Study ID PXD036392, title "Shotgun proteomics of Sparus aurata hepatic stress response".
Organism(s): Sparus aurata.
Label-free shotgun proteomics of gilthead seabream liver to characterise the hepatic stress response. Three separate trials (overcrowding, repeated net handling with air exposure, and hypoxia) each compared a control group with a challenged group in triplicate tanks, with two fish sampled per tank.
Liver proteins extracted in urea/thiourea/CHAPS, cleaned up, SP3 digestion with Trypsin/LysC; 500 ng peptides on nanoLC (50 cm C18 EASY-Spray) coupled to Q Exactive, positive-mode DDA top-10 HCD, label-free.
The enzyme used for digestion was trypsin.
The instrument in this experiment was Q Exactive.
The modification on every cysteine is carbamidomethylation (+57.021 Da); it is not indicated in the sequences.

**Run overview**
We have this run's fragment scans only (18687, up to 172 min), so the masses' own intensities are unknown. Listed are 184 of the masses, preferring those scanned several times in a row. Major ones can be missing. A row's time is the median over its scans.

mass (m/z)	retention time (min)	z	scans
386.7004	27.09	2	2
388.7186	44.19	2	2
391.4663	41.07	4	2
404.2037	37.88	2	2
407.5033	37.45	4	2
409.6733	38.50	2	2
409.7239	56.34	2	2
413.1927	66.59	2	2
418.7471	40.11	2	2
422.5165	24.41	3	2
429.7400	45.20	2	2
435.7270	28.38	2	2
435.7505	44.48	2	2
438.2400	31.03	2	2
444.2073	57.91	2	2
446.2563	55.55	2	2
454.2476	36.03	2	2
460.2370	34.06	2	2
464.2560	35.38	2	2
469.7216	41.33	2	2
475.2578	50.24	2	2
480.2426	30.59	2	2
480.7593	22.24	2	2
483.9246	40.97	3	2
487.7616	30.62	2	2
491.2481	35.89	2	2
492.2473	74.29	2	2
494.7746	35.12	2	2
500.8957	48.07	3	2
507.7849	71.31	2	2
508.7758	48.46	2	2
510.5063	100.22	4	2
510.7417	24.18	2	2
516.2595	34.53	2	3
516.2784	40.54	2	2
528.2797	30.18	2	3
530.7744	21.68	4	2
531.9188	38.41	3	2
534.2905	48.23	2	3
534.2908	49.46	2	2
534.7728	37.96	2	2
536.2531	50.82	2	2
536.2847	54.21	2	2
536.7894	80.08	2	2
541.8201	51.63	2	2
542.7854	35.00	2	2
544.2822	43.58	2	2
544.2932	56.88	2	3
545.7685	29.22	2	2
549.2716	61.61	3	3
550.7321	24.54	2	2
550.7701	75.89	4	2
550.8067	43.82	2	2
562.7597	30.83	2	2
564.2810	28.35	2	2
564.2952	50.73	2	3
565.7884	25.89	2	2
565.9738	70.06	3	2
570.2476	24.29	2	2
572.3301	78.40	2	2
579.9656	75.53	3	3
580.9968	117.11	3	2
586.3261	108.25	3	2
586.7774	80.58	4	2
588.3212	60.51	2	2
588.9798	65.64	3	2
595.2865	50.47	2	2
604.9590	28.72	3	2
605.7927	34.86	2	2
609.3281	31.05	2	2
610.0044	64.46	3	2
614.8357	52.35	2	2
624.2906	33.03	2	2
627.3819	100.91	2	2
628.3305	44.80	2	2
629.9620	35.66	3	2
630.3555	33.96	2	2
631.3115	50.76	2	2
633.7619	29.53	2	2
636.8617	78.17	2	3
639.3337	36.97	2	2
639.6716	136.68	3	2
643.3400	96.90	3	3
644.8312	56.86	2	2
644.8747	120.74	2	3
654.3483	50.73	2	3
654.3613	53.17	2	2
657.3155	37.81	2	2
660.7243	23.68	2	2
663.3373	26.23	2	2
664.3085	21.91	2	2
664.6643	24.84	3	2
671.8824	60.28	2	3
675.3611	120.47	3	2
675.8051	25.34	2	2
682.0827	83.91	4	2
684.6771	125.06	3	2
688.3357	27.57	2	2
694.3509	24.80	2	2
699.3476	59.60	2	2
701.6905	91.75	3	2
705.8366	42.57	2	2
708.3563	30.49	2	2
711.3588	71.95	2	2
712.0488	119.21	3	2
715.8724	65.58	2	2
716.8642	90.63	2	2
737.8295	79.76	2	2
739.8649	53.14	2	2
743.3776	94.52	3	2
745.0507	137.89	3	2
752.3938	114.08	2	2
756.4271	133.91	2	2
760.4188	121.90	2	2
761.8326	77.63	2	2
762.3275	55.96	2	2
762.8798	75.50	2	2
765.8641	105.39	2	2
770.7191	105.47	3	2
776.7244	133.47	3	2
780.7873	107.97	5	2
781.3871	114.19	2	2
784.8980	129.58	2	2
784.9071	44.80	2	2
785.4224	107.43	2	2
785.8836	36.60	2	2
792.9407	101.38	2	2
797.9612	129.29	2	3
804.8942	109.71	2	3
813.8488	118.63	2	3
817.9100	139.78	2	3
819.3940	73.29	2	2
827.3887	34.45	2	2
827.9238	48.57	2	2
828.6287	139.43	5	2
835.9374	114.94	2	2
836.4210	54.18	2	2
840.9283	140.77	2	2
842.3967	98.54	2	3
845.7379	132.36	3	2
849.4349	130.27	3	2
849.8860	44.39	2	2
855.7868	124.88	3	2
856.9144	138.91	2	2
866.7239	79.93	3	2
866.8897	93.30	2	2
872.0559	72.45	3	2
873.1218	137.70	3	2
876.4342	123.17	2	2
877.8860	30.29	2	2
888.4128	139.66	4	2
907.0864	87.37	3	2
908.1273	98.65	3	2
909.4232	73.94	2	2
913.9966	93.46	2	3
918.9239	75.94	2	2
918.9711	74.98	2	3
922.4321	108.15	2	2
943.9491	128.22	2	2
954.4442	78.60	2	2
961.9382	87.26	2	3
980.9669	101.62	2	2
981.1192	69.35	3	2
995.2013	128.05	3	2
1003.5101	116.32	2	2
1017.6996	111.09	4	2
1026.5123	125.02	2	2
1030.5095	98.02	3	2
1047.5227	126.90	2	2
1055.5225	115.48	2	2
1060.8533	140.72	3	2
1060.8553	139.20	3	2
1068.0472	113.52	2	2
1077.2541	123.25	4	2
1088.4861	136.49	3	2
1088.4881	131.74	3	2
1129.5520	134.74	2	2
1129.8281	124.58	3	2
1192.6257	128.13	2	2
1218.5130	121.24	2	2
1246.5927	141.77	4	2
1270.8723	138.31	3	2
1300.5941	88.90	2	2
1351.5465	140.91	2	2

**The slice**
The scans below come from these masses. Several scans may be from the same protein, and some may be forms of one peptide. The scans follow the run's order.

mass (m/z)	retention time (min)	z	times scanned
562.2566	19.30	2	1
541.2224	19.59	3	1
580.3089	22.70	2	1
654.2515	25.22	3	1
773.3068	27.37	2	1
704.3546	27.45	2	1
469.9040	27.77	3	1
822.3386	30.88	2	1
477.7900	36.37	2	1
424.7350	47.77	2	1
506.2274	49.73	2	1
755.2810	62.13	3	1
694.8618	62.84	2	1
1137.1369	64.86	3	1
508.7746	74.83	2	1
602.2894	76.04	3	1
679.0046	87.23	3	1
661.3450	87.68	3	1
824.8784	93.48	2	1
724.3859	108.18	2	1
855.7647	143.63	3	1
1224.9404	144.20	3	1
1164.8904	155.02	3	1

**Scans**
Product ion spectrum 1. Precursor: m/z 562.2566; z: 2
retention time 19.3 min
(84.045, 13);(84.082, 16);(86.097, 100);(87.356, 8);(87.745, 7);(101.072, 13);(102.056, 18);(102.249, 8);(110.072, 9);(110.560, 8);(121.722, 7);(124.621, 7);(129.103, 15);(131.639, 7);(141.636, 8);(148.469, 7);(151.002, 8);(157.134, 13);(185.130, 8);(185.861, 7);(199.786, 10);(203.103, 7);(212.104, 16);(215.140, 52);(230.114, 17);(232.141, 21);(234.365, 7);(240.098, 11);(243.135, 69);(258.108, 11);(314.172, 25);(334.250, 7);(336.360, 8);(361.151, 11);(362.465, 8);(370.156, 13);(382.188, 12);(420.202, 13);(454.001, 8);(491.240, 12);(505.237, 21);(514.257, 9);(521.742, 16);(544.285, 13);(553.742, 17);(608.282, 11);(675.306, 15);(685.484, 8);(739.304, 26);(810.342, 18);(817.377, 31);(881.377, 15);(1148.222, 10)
First choice: IEAASM(ox)SGEGR
Confidence: confident, 99%
From: LDL receptor related protein 1 (LRP1, A0A671UT85)
Peak identities: 86.097 is immonium L/I; 243.135 is b(2); 215.140 is a(2); 817.377 is y(9)-CH4SO; 739.304 is y(7); 314.172 is b(3); 232.141 is y(2); 505.237 is y(5); 810.342 is y(8); 102.056 is immonium E; 553.742 is prec-NH3++; 230.114 is AAS internal; 212.104 is AAS-H2O internal; 881.377 is y(9); 675.306 is y(7)-CH4SO; 84.045 is immonium E-H2O; 370.156 is y(7)++; 361.151 is y(7)-H2O++

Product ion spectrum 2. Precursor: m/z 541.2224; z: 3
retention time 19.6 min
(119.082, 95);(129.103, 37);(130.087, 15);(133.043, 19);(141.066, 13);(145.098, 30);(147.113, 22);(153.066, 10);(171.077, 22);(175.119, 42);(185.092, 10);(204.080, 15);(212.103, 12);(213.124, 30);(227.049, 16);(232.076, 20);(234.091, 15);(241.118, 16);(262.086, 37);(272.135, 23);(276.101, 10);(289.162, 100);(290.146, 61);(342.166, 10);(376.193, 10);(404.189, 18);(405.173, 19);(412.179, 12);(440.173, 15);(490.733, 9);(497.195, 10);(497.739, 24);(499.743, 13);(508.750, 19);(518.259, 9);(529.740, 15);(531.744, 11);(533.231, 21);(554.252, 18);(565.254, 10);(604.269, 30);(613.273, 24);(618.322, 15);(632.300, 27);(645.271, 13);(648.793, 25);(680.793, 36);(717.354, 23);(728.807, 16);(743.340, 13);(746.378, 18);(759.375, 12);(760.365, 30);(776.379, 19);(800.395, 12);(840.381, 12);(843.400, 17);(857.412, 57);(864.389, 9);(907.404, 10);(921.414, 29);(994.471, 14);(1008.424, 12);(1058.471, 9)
First choice: TCACAHGM(ox)LAEDNR
Confidence: confident, 99%
From: LDL receptor related protein 1 (LRP1, A0A671UT85)
Peak identities: 289.162 is y(2); 857.412 is y(8)-CH4SO; 175.119 is y(1); 262.086 is b(2); 680.793 is y(12)++; 604.269 is y(5); 921.414 is y(8); 648.793 is y(12)-CH4SO++; 497.739 is y(9)-CH4SO++; 613.273 is y(11)-CH4SO++; 717.354 is y(6); 272.135 is y(2)-NH3; 533.231 is y(4); 133.043 is immonium C(cam); 404.189 is y(3); 234.091 is a(2); 440.173 is ACAH internal; 529.740 is y(9)++; 994.471 is y(9)-CH4SO; 645.271 is y(11)++; 800.395 is y(7)-CH4SO; 565.254 is y(10)++; 1058.471 is y(9); 864.389 is y(7)

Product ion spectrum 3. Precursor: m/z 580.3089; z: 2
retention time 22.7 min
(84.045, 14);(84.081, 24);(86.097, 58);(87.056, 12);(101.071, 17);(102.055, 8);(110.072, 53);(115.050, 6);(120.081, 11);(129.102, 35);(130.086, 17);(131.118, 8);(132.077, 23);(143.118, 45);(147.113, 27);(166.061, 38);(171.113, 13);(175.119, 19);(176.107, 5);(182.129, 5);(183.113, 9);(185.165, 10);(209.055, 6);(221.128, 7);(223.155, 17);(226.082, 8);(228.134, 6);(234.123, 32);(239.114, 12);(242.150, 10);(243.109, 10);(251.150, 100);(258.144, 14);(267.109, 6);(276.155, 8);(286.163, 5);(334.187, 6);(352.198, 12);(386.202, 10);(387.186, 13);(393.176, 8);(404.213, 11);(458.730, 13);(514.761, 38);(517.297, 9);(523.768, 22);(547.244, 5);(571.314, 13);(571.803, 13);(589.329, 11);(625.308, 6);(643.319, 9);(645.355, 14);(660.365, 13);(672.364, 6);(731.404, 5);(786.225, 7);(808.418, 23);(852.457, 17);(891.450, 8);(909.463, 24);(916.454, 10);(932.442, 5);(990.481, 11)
First choice: IHTYGAIQEK
Confidence: confident, 99%
From: Very long-chain specific acyl-CoA dehydrogenase, mitochondrial (ACADVL, A0A671WET0)
Peak identities: 251.150 is b(2); 86.097 is immonium L/I; 110.072 is immonium H; 514.761 is y(9)-H2O++; 129.102 is y(1)-H2O; 147.113 is y(1); 909.463 is y(8); 84.081 is immonium K-NH3; 808.418 is y(7); 523.768 is y(9)++; 223.155 is a(2); 130.086 is y(1)-NH3; 101.071 is immonium Q; 645.355 is y(6); 258.144 is y(2)-H2O; 84.045 is immonium E-H2O; 387.186 is y(3)-NH3; 352.198 is b(3); 239.114 is HT internal; 404.213 is y(3); 386.202 is y(3)-H2O; 242.150 is IQ internal; 643.319 is b(6); 517.297 is y(4); 276.155 is y(2); 393.176 is TYGA internal; 891.450 is y(8)-H2O; 102.055 is immonium E; 625.308 is b(6)-H2O; 334.187 is b(3)-H2O

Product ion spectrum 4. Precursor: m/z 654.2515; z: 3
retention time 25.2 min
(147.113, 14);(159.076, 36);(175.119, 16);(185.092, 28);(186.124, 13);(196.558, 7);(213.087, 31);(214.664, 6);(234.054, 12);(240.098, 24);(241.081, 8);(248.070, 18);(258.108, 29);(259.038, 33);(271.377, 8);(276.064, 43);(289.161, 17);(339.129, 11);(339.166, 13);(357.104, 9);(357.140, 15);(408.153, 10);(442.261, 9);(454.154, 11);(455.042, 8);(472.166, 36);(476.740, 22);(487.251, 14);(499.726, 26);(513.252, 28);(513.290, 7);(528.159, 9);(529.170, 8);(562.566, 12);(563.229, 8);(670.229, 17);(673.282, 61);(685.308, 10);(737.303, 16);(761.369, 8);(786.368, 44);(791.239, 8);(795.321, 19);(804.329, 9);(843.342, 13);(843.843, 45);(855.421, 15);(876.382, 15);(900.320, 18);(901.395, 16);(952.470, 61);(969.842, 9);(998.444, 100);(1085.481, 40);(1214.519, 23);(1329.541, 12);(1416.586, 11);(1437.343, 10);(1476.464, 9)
First choice: DCPDGSDESPDICSHNR
Confidence: confident, 99%
From: LDL receptor related protein 1 (LRP1, A0A671UT85)
Peak identities: 998.444 is y(8); 673.282 is y(5); 786.368 is y(6); 276.064 is b(2); 1085.481 is y(9); 472.166 is PDGSD internal; 213.087 is PD internal; 185.092 is SP internal; 513.252 is y(4); 499.726 is y(8)++; 1214.519 is y(10); 248.070 is a(2); 289.161 is y(2); 175.119 is y(1); 737.303 is y(13)++; 901.395 is y(7); 357.140 is PDGS internal; 843.342 is y(15)++; 562.566 is y(15)+++; 1329.541 is y(11); 1416.586 is y(12)

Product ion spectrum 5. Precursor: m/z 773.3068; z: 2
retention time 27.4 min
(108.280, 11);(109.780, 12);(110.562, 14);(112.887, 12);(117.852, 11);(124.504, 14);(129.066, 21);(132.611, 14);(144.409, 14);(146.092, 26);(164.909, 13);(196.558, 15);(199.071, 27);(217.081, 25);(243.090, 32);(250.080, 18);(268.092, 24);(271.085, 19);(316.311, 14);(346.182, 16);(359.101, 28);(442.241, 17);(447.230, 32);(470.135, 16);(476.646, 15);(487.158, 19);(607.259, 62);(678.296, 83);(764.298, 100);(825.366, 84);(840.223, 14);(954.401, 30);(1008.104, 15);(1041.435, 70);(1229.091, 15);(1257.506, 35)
First choice: QCSESEFACTNGR
Confidence: confident, 99%
From: LDL receptor related protein 1 (LRP1, A0A671UT85)
Peak identities: 764.298 is prec-H2O++; 825.366 is y(7); 678.296 is y(6); 1041.435 is y(9); 607.259 is y(5); 1257.506 is y(11); 447.230 is y(4); 954.401 is y(8); 359.101 is b(3)-NH3; 199.071 is SE-H2O internal; 217.081 is SE internal; 271.085 is b(2)-H2O; 487.158 is b(4)-H2O; 346.182 is y(3)

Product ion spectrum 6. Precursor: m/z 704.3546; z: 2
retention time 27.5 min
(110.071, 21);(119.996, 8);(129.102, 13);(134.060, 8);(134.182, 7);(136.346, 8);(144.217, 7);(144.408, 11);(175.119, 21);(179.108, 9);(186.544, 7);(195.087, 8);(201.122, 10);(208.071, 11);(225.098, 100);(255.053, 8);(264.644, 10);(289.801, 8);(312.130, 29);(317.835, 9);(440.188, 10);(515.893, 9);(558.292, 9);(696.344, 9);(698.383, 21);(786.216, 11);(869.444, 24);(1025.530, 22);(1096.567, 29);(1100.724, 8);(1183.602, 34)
First choice: SHSAGVGNPLSPER
Confidence: confident, 99%
From: Histidine ammonia-lyase (HAL, A0A671U271)
Peak identities: 225.098 is b(2); 1183.602 is y(12); 312.130 is b(3); 1096.567 is y(11); 869.444 is y(8); 1025.530 is y(10); 698.383 is y(6); 175.119 is y(1); 110.071 is immonium H; 201.122 is LS internal; 440.188 is b(5)

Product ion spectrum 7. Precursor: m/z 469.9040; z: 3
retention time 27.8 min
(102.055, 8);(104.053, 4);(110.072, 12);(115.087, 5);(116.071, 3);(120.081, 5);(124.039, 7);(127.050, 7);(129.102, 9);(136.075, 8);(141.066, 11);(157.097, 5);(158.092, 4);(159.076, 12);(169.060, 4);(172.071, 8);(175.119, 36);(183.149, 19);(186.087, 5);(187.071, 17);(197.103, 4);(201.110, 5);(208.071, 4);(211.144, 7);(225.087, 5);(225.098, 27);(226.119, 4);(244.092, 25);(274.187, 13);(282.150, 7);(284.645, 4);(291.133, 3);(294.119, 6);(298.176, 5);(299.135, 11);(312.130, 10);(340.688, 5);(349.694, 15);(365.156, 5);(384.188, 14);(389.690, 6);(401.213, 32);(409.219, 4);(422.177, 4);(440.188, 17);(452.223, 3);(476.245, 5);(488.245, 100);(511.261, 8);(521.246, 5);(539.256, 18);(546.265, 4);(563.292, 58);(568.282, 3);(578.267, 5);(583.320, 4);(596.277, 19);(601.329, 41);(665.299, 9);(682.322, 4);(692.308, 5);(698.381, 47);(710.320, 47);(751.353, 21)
The same neutral mass as scan 6, at another charge and at about the same time. Recurring here: that scan's b(2), b(3), b(5), y(1) and y(6).
First choice: SHSAGVGNPLSPER
Confidence: confident, 99%
From: Histidine ammonia-lyase (HAL, A0A671U271)
Peak identities: 488.245 is y(4); 698.381 is y(6); 710.320 is b(8); 601.329 is y(5); 175.119 is y(1); 401.213 is y(3); 225.098 is b(2); 183.149 is PL-CO internal; 596.277 is b(7); 539.256 is b(6); 440.188 is b(5); 349.694 is y(6)++; 384.188 is y(3)-NH3; 159.076 is SA internal; 110.072 is immonium H; 141.066 is SA-H2O internal; 312.130 is b(3); 129.102 is GV-CO internal; 511.261 is a(6); 102.055 is immonium E; 172.071 is GN internal; 211.144 is PL internal; 294.119 is b(3)-H2O; 578.267 is b(7)-H2O; 298.176 is PLS internal; 476.245 is y(9)-NH3++; 365.156 is b(4)-H2O; 521.246 is b(6)-H2O; 692.308 is b(8)-H2O; 157.097 is GV internal; 340.688 is y(6)-H2O++; 201.110 is y(3)++; 158.092 is y(1)-NH3; 682.322 is a(8); 422.177 is b(5)-H2O; 197.103 is a(2); 583.320 is y(5)-H2O; 452.223 is b(10)-NH3++; 568.282 is a(7)

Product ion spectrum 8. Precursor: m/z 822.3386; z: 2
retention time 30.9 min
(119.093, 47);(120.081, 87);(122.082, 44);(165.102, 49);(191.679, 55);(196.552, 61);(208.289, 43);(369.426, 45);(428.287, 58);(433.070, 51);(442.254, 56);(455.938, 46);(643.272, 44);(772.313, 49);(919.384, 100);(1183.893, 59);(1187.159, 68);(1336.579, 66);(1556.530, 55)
First choice: FCTSTQFECGNHR
Confidence: fairly confident, 90%
From: LDL receptor related protein 1 (LRP1, A0A671UT85)
Peak identities: 919.384 is y(7); 120.081 is immonium F; 1336.579 is y(11); 772.313 is y(6); 643.272 is y(5)

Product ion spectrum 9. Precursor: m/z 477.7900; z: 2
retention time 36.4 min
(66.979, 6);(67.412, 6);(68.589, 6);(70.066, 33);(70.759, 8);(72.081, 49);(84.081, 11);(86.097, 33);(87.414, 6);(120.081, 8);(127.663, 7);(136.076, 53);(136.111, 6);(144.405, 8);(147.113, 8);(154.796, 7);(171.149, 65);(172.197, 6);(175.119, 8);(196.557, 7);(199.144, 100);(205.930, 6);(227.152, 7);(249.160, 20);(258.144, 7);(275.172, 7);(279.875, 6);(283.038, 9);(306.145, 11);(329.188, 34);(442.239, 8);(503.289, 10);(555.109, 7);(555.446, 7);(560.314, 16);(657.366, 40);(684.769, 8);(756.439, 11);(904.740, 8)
First choice: VVVPGTVGAR
Confidence: confident, 99%
From: Sulfite oxidase, mitochondrial (SUOX, A0A671Y9Y1)
Peak identities: 199.144 is b(2); 171.149 is a(2); 72.081 is immonium V; 657.366 is y(7); 329.188 is y(7)++; 70.066 is immonium P; 560.314 is y(6); 756.439 is y(8); 503.289 is y(5); 175.119 is y(1); 258.144 is GTV internal

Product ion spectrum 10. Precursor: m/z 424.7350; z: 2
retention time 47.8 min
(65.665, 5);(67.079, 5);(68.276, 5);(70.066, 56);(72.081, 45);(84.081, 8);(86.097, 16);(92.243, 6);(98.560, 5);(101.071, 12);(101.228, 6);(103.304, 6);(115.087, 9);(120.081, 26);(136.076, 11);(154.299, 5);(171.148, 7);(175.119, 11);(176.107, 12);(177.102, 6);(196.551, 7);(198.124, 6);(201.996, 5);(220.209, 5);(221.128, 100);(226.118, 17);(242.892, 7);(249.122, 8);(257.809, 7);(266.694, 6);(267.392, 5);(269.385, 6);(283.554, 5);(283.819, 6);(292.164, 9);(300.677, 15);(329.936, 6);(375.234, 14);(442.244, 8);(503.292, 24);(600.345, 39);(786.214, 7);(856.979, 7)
First choice: TFPQLSR
Confidence: fairly confident, 90%
From: Beta-hexosaminidase (HEXB, A0A671W3X0)
Peak identities: 221.128 is a(2); 70.066 is immonium P; 600.345 is y(5); 120.081 is immonium F; 503.292 is y(4); 226.118 is PQ internal; 86.097 is immonium L/I; 300.677 is y(5)++; 375.234 is y(3); 101.071 is immonium Q; 175.119 is y(1); 292.164 is y(5)-NH3++; 249.122 is b(2); 198.124 is PQ-CO internal

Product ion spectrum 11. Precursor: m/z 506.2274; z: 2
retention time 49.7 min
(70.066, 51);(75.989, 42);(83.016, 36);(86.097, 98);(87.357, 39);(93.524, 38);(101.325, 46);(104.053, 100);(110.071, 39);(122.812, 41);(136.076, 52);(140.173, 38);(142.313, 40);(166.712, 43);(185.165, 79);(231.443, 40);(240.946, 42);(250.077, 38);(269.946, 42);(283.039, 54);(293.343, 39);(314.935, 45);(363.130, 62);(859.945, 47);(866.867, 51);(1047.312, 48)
First choice: no reliable match

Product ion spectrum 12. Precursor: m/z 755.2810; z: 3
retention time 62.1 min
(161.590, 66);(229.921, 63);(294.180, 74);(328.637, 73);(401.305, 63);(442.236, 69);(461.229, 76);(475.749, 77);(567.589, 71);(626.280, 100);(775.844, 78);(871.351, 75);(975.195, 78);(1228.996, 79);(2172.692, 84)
First choice: MCDGVPDCTDGWDEGPHCR
Confidence: tentative, 60%
Could also be: another sequence or form (tentative, 40%)
From: LDL receptor related protein 1 (LRP1, A0A671UT85), if the peptide is right
Peak identities: 626.280 is y(5)

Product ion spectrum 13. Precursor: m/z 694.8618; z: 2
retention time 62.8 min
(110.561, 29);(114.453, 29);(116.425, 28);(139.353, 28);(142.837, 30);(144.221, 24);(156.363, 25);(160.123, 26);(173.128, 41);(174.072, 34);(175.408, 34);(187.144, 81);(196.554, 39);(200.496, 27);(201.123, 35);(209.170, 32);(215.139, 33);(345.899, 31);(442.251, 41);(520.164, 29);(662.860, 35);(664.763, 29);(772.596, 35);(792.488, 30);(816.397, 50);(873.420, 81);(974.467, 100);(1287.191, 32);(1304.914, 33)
First choice: TITVTGPIEACAR
Confidence: fairly confident, 90%
From: Insulin-like growth factor 2 mRNA binding protein 3 (IGF2BP3, A0A671XXG4)
Peak identities: 974.467 is y(9); 873.420 is y(8); 187.144 is a(2); 816.397 is y(7); 215.139 is b(2)

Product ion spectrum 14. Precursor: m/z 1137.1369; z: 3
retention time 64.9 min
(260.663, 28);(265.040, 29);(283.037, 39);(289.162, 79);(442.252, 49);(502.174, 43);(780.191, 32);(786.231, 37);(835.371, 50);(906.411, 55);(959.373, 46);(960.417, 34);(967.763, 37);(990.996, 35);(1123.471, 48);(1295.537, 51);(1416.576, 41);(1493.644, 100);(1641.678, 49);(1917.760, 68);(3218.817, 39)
First choice: AEDAHIDAHYYEQDEEPTGTCAACITGDNR
Confidence: tentative, 60%
Could also be: another sequence or form (tentative, 40%)
From: adenosine kinase (ADK, A0A671YU26), if the peptide is right
Peak identities: 1493.644 is y(14); 289.162 is y(2); 906.411 is y(8); 1295.537 is y(12); 835.371 is y(7); 1123.471 is b(10); 502.174 is EQDE internal; 960.417 is b(9)

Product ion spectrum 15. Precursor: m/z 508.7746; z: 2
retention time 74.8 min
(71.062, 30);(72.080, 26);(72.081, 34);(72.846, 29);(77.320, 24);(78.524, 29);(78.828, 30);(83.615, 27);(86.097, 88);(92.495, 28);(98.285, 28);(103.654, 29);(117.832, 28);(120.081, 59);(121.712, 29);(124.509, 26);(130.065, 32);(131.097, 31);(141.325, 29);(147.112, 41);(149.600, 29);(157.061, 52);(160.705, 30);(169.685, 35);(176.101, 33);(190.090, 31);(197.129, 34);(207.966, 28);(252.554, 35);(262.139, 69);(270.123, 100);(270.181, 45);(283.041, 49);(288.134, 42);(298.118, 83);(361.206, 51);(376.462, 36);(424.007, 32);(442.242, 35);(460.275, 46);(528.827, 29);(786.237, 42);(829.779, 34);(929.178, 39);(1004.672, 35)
First choice: unknown

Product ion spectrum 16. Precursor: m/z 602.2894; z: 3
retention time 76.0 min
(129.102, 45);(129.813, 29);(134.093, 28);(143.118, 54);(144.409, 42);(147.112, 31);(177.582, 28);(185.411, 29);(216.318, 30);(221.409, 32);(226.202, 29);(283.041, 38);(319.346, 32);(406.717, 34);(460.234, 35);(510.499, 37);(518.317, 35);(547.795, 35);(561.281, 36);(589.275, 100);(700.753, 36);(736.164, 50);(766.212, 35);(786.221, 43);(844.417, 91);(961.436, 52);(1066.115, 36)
First choice: RMATEVSADPLGDEWK
Confidence: fairly confident, 90%
From: 40S ribosomal protein S6 (RPS6, A0A671WV63)
Peak identities: 589.275 is b(5); 844.417 is y(7); 961.436 is b(9); 129.102 is y(1)-H2O; 561.281 is a(5); 460.234 is b(4); 147.112 is y(1)

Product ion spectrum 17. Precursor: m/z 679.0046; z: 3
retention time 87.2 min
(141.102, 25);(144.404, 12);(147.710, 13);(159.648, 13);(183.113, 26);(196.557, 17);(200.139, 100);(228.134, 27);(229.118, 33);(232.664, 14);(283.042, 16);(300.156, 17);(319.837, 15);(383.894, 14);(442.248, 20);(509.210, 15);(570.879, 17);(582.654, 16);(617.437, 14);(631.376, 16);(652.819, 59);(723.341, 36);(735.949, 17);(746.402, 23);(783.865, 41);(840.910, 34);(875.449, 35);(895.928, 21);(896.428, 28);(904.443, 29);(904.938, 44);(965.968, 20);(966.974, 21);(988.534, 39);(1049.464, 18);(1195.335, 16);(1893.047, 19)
First choice: NIQLFDVRNPDEYQAGR
Confidence: fairly confident, 90%
From: Thiosulfate:glutathione sulfurtransferase-like (si:ch211-161h7.8, A0A671W8U0)
Peak identities: 200.139 is a(2); 652.819 is y(11)++; 904.938 is y(15)++ isotope; 783.865 is y(13)++; 723.341 is y(6); 904.443 is y(15)++; 896.428 is y(15)-NH3++ isotope; 228.134 is b(2); 895.928 is y(15)-NH3++; 1049.464 is y(9)
Looks chimeric with: LDAALEDLNGSLK, charge 2, m/z 679.86; its peaks: 229.118 is b(2); 300.156 is b(3); 631.376 is y(6); 746.402 is y(7); 875.449 is y(8); 988.534 is y(9)

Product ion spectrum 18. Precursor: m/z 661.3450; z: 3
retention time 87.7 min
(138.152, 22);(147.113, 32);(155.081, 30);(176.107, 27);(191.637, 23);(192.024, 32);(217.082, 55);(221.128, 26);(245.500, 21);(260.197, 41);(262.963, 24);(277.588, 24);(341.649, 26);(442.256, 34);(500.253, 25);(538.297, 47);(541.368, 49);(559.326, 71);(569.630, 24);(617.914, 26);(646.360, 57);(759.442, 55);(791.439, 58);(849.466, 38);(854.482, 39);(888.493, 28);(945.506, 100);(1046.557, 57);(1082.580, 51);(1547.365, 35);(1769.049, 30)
First choice: unidentified

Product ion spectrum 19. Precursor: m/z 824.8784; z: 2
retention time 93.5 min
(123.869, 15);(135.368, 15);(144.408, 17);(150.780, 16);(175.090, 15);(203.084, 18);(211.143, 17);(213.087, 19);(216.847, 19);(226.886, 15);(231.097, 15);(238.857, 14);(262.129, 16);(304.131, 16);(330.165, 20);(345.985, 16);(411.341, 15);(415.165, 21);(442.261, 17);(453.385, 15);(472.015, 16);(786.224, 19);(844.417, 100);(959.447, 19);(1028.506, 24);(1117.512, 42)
First choice: MATEVSADPLGDEWK
Confidence: fairly confident, 90%
From: 40S ribosomal protein S6 (RPS6, A0A671WV63)
Peak identities: 844.417 is y(7); 1117.512 is y(10); 415.165 is b(4)-H2O; 330.165 is TEV internal; 213.087 is DP internal; 959.447 is y(8); 203.084 is b(2); 211.143 is PL internal; 304.131 is b(3); 175.090 is a(2); 231.097 is TE internal

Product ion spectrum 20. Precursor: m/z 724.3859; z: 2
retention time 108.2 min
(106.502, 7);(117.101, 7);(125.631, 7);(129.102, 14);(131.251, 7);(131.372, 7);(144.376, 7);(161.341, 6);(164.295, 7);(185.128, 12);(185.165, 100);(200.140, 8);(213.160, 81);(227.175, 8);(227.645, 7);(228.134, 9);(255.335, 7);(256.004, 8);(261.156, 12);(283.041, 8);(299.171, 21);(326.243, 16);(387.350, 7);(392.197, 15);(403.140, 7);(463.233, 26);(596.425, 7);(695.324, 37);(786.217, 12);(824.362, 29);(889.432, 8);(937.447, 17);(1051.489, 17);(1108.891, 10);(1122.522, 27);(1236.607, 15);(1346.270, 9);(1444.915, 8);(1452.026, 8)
First choice: VILANLETMAMNK
Confidence: confident, 99%
From: Beta-hexosaminidase (HEXB, A0A671W3X0)
Peak identities: 185.165 is a(2); 213.160 is b(2); 695.324 is y(6); 824.362 is y(7); 1122.522 is y(10); 463.233 is y(4); 299.171 is LAN internal; 1051.489 is y(9); 937.447 is y(8); 326.243 is b(3); 392.197 is y(3); 129.102 is y(1)-H2O; 261.156 is y(2); 185.128 is LA internal; 228.134 is NL internal; 227.175 is IL internal; 200.140 is NL-CO internal

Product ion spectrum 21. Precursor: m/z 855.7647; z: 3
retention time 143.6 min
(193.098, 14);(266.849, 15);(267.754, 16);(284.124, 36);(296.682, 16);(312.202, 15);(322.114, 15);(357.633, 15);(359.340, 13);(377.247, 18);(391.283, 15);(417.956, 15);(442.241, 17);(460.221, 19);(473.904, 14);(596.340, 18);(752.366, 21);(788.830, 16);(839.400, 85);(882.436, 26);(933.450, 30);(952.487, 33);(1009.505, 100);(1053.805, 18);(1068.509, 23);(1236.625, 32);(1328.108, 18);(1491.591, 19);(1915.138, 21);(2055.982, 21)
First choice: EMGAFGLQVPADLGGLGLSNTQYAR
Confidence: fairly confident, 90%
From: Very long-chain specific acyl-CoA dehydrogenase, mitochondrial (ACADVL, A0A671WET0)
Peak identities: 1009.505 is y(9); 839.400 is y(7); 284.124 is PAD internal; 952.487 is y(8); 1236.625 is y(12); 933.450 is b(9); 752.366 is y(6)

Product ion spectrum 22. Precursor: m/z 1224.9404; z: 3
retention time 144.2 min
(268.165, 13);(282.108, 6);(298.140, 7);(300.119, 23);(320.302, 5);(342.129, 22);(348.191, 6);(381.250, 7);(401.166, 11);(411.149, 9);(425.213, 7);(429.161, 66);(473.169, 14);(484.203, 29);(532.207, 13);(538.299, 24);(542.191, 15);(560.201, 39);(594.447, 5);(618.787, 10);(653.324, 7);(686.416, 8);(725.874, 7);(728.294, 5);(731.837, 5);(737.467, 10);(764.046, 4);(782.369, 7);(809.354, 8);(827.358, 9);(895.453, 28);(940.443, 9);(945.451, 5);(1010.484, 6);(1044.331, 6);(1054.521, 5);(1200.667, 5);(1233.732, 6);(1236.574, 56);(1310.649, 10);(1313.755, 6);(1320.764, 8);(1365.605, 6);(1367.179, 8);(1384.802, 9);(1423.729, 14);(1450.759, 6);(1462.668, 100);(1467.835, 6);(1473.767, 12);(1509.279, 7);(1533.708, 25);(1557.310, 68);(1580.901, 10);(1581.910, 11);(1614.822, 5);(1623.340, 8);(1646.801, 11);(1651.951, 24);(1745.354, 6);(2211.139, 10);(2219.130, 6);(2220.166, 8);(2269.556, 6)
First choice: SPDEMPAVLISRPQTGLSFLAPEPEDLEDLYSR
Confidence: confident, 99%
From: 26S proteasome regulatory subunit 6B (PSMC4, A0A671Y2M8)
Peak identities: 1462.668 is y(12); 1557.310 is y(28)++; 429.161 is b(4); 1236.574 is y(10); 560.201 is b(5); 895.453 is y(7); 1533.708 is y(13); 538.299 is y(4); 300.119 is b(3); 342.129 is PDE internal; 542.191 is b(5)-H2O; 473.169 is PDEM internal; 1423.729 is y(25)++; 532.207 is a(5); 268.165 is PAV internal; 1646.801 is y(14); 401.166 is a(4); 1310.649 is y(23)++; 2211.139 is b(21); 618.787 is y(10)++; 827.358 is b(8); 411.149 is b(4)-H2O; 940.443 is b(9); 1367.179 is y(24)++; 809.354 is b(8)-H2O; 782.369 is y(6); 425.213 is y(3); 653.324 is y(5); 381.250 is PAVL internal; 298.140 is APE internal; 1010.484 is y(8); 348.191 is LSF internal; 282.108 is b(3)-H2O; 1365.605 is y(11); 731.837 is y(12)++; 728.294 is b(7)

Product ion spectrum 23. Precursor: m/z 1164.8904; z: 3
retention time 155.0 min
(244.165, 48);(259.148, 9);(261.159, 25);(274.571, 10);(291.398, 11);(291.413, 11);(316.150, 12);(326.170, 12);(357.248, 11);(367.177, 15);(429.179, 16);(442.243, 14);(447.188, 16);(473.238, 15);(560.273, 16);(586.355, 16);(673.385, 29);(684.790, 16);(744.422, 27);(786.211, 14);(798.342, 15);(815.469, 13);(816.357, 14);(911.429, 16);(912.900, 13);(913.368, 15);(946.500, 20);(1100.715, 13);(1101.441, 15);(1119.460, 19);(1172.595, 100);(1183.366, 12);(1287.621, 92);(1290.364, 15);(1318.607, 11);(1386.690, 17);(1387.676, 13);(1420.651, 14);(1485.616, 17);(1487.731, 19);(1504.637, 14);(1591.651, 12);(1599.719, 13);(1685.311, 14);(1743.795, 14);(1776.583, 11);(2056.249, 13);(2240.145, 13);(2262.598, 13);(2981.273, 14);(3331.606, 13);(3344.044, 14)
First choice: SMIDLSDNENPWTIFLETVDPEMAASGATLPK
Confidence: fairly confident, 90%
From: Ubiquitin carboxyl-terminal hydrolase 7 (USP7, A0A671XK44)
Peak identities: 1172.595 is y(12); 1287.621 is y(13); 244.165 is y(2); 673.385 is y(7); 744.422 is y(8); 261.159 is IF internal; 946.500 is y(10); 1487.731 is y(15); 1119.460 is b(10); 1485.616 is b(13)-H2O; 1386.690 is y(14); 560.273 is b(5); 586.355 is y(6); 447.188 is b(4); 429.179 is b(4)-H2O; 1101.441 is b(10)-H2O; 316.150 is DLS internal; 357.248 is y(3)

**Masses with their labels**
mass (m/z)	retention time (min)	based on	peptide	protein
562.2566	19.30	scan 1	IEAASM(ox)SGEGR	LRP1
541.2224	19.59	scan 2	TCACAHGM(ox)LAEDNR	LRP1
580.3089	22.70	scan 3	IHTYGAIQEK	ACADVL
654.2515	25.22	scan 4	DCPDGSDESPDICSHNR	LRP1
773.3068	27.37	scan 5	QCSESEFACTNGR	LRP1
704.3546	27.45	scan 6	SHSAGVGNPLSPER	HAL
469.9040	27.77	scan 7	SHSAGVGNPLSPER	HAL
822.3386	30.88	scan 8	FCTSTQFECGNHR	LRP1
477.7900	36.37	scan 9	VVVPGTVGAR	SUOX
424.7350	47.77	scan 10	TFPQLSR	HEXB
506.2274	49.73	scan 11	unlabelled	-
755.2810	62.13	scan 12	MCDGVPDCTDGWDEGPHCR (uncertain)	LRP1, if the peptide is right
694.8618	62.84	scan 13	TITVTGPIEACAR	IGF2BP3
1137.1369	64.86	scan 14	AEDAHIDAHYYEQDEEPTGTCAACITGDNR (uncertain)	ADK, if the peptide is right
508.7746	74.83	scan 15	unlabelled	-
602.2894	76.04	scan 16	RMATEVSADPLGDEWK	RPS6
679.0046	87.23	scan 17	NIQLFDVRNPDEYQAGR	si:ch211-161h7.8
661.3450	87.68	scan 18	unlabelled	-
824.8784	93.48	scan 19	MATEVSADPLGDEWK	RPS6
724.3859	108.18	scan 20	VILANLETMAMNK	HEXB
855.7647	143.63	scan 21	EMGAFGLQVPADLGGLGLSNTQYAR	ACADVL
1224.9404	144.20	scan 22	SPDEMPAVLISRPQTGLSFLAPEPEDLEDLYSR	PSMC4
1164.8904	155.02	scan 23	SMIDLSDNENPWTIFLETVDPEMAASGATLPK	USP7

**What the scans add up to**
- Scans 1, 2, 4, 5 and 8: 5 peptides of LDL receptor related protein 1 (LRP1, A0A671UT85). These scans cover residues 57-73, 1409-1419, 2173-2186, 2730-2742 and 3570-3582 of its 4497 residues. Scan 12 may belong here too.
- Scans 3 and 21: 2 peptides of Very long-chain specific acyl-CoA dehydrogenase, mitochondrial (ACADVL, A0A671WET0). These scans cover residues 142-166 and 377-386 of its 659 residues.
- Scans 10 and 20: 2 peptides of Beta-hexosaminidase (HEXB, A0A671W3X0). These scans cover residues 213-225 and 245-251 of its 556 residues.
- Scans 16 and 19: 2 peptides of 40S ribosomal protein S6 (RPS6, A0A671WV63). These scans cover residues 31-46 of its 249 residues.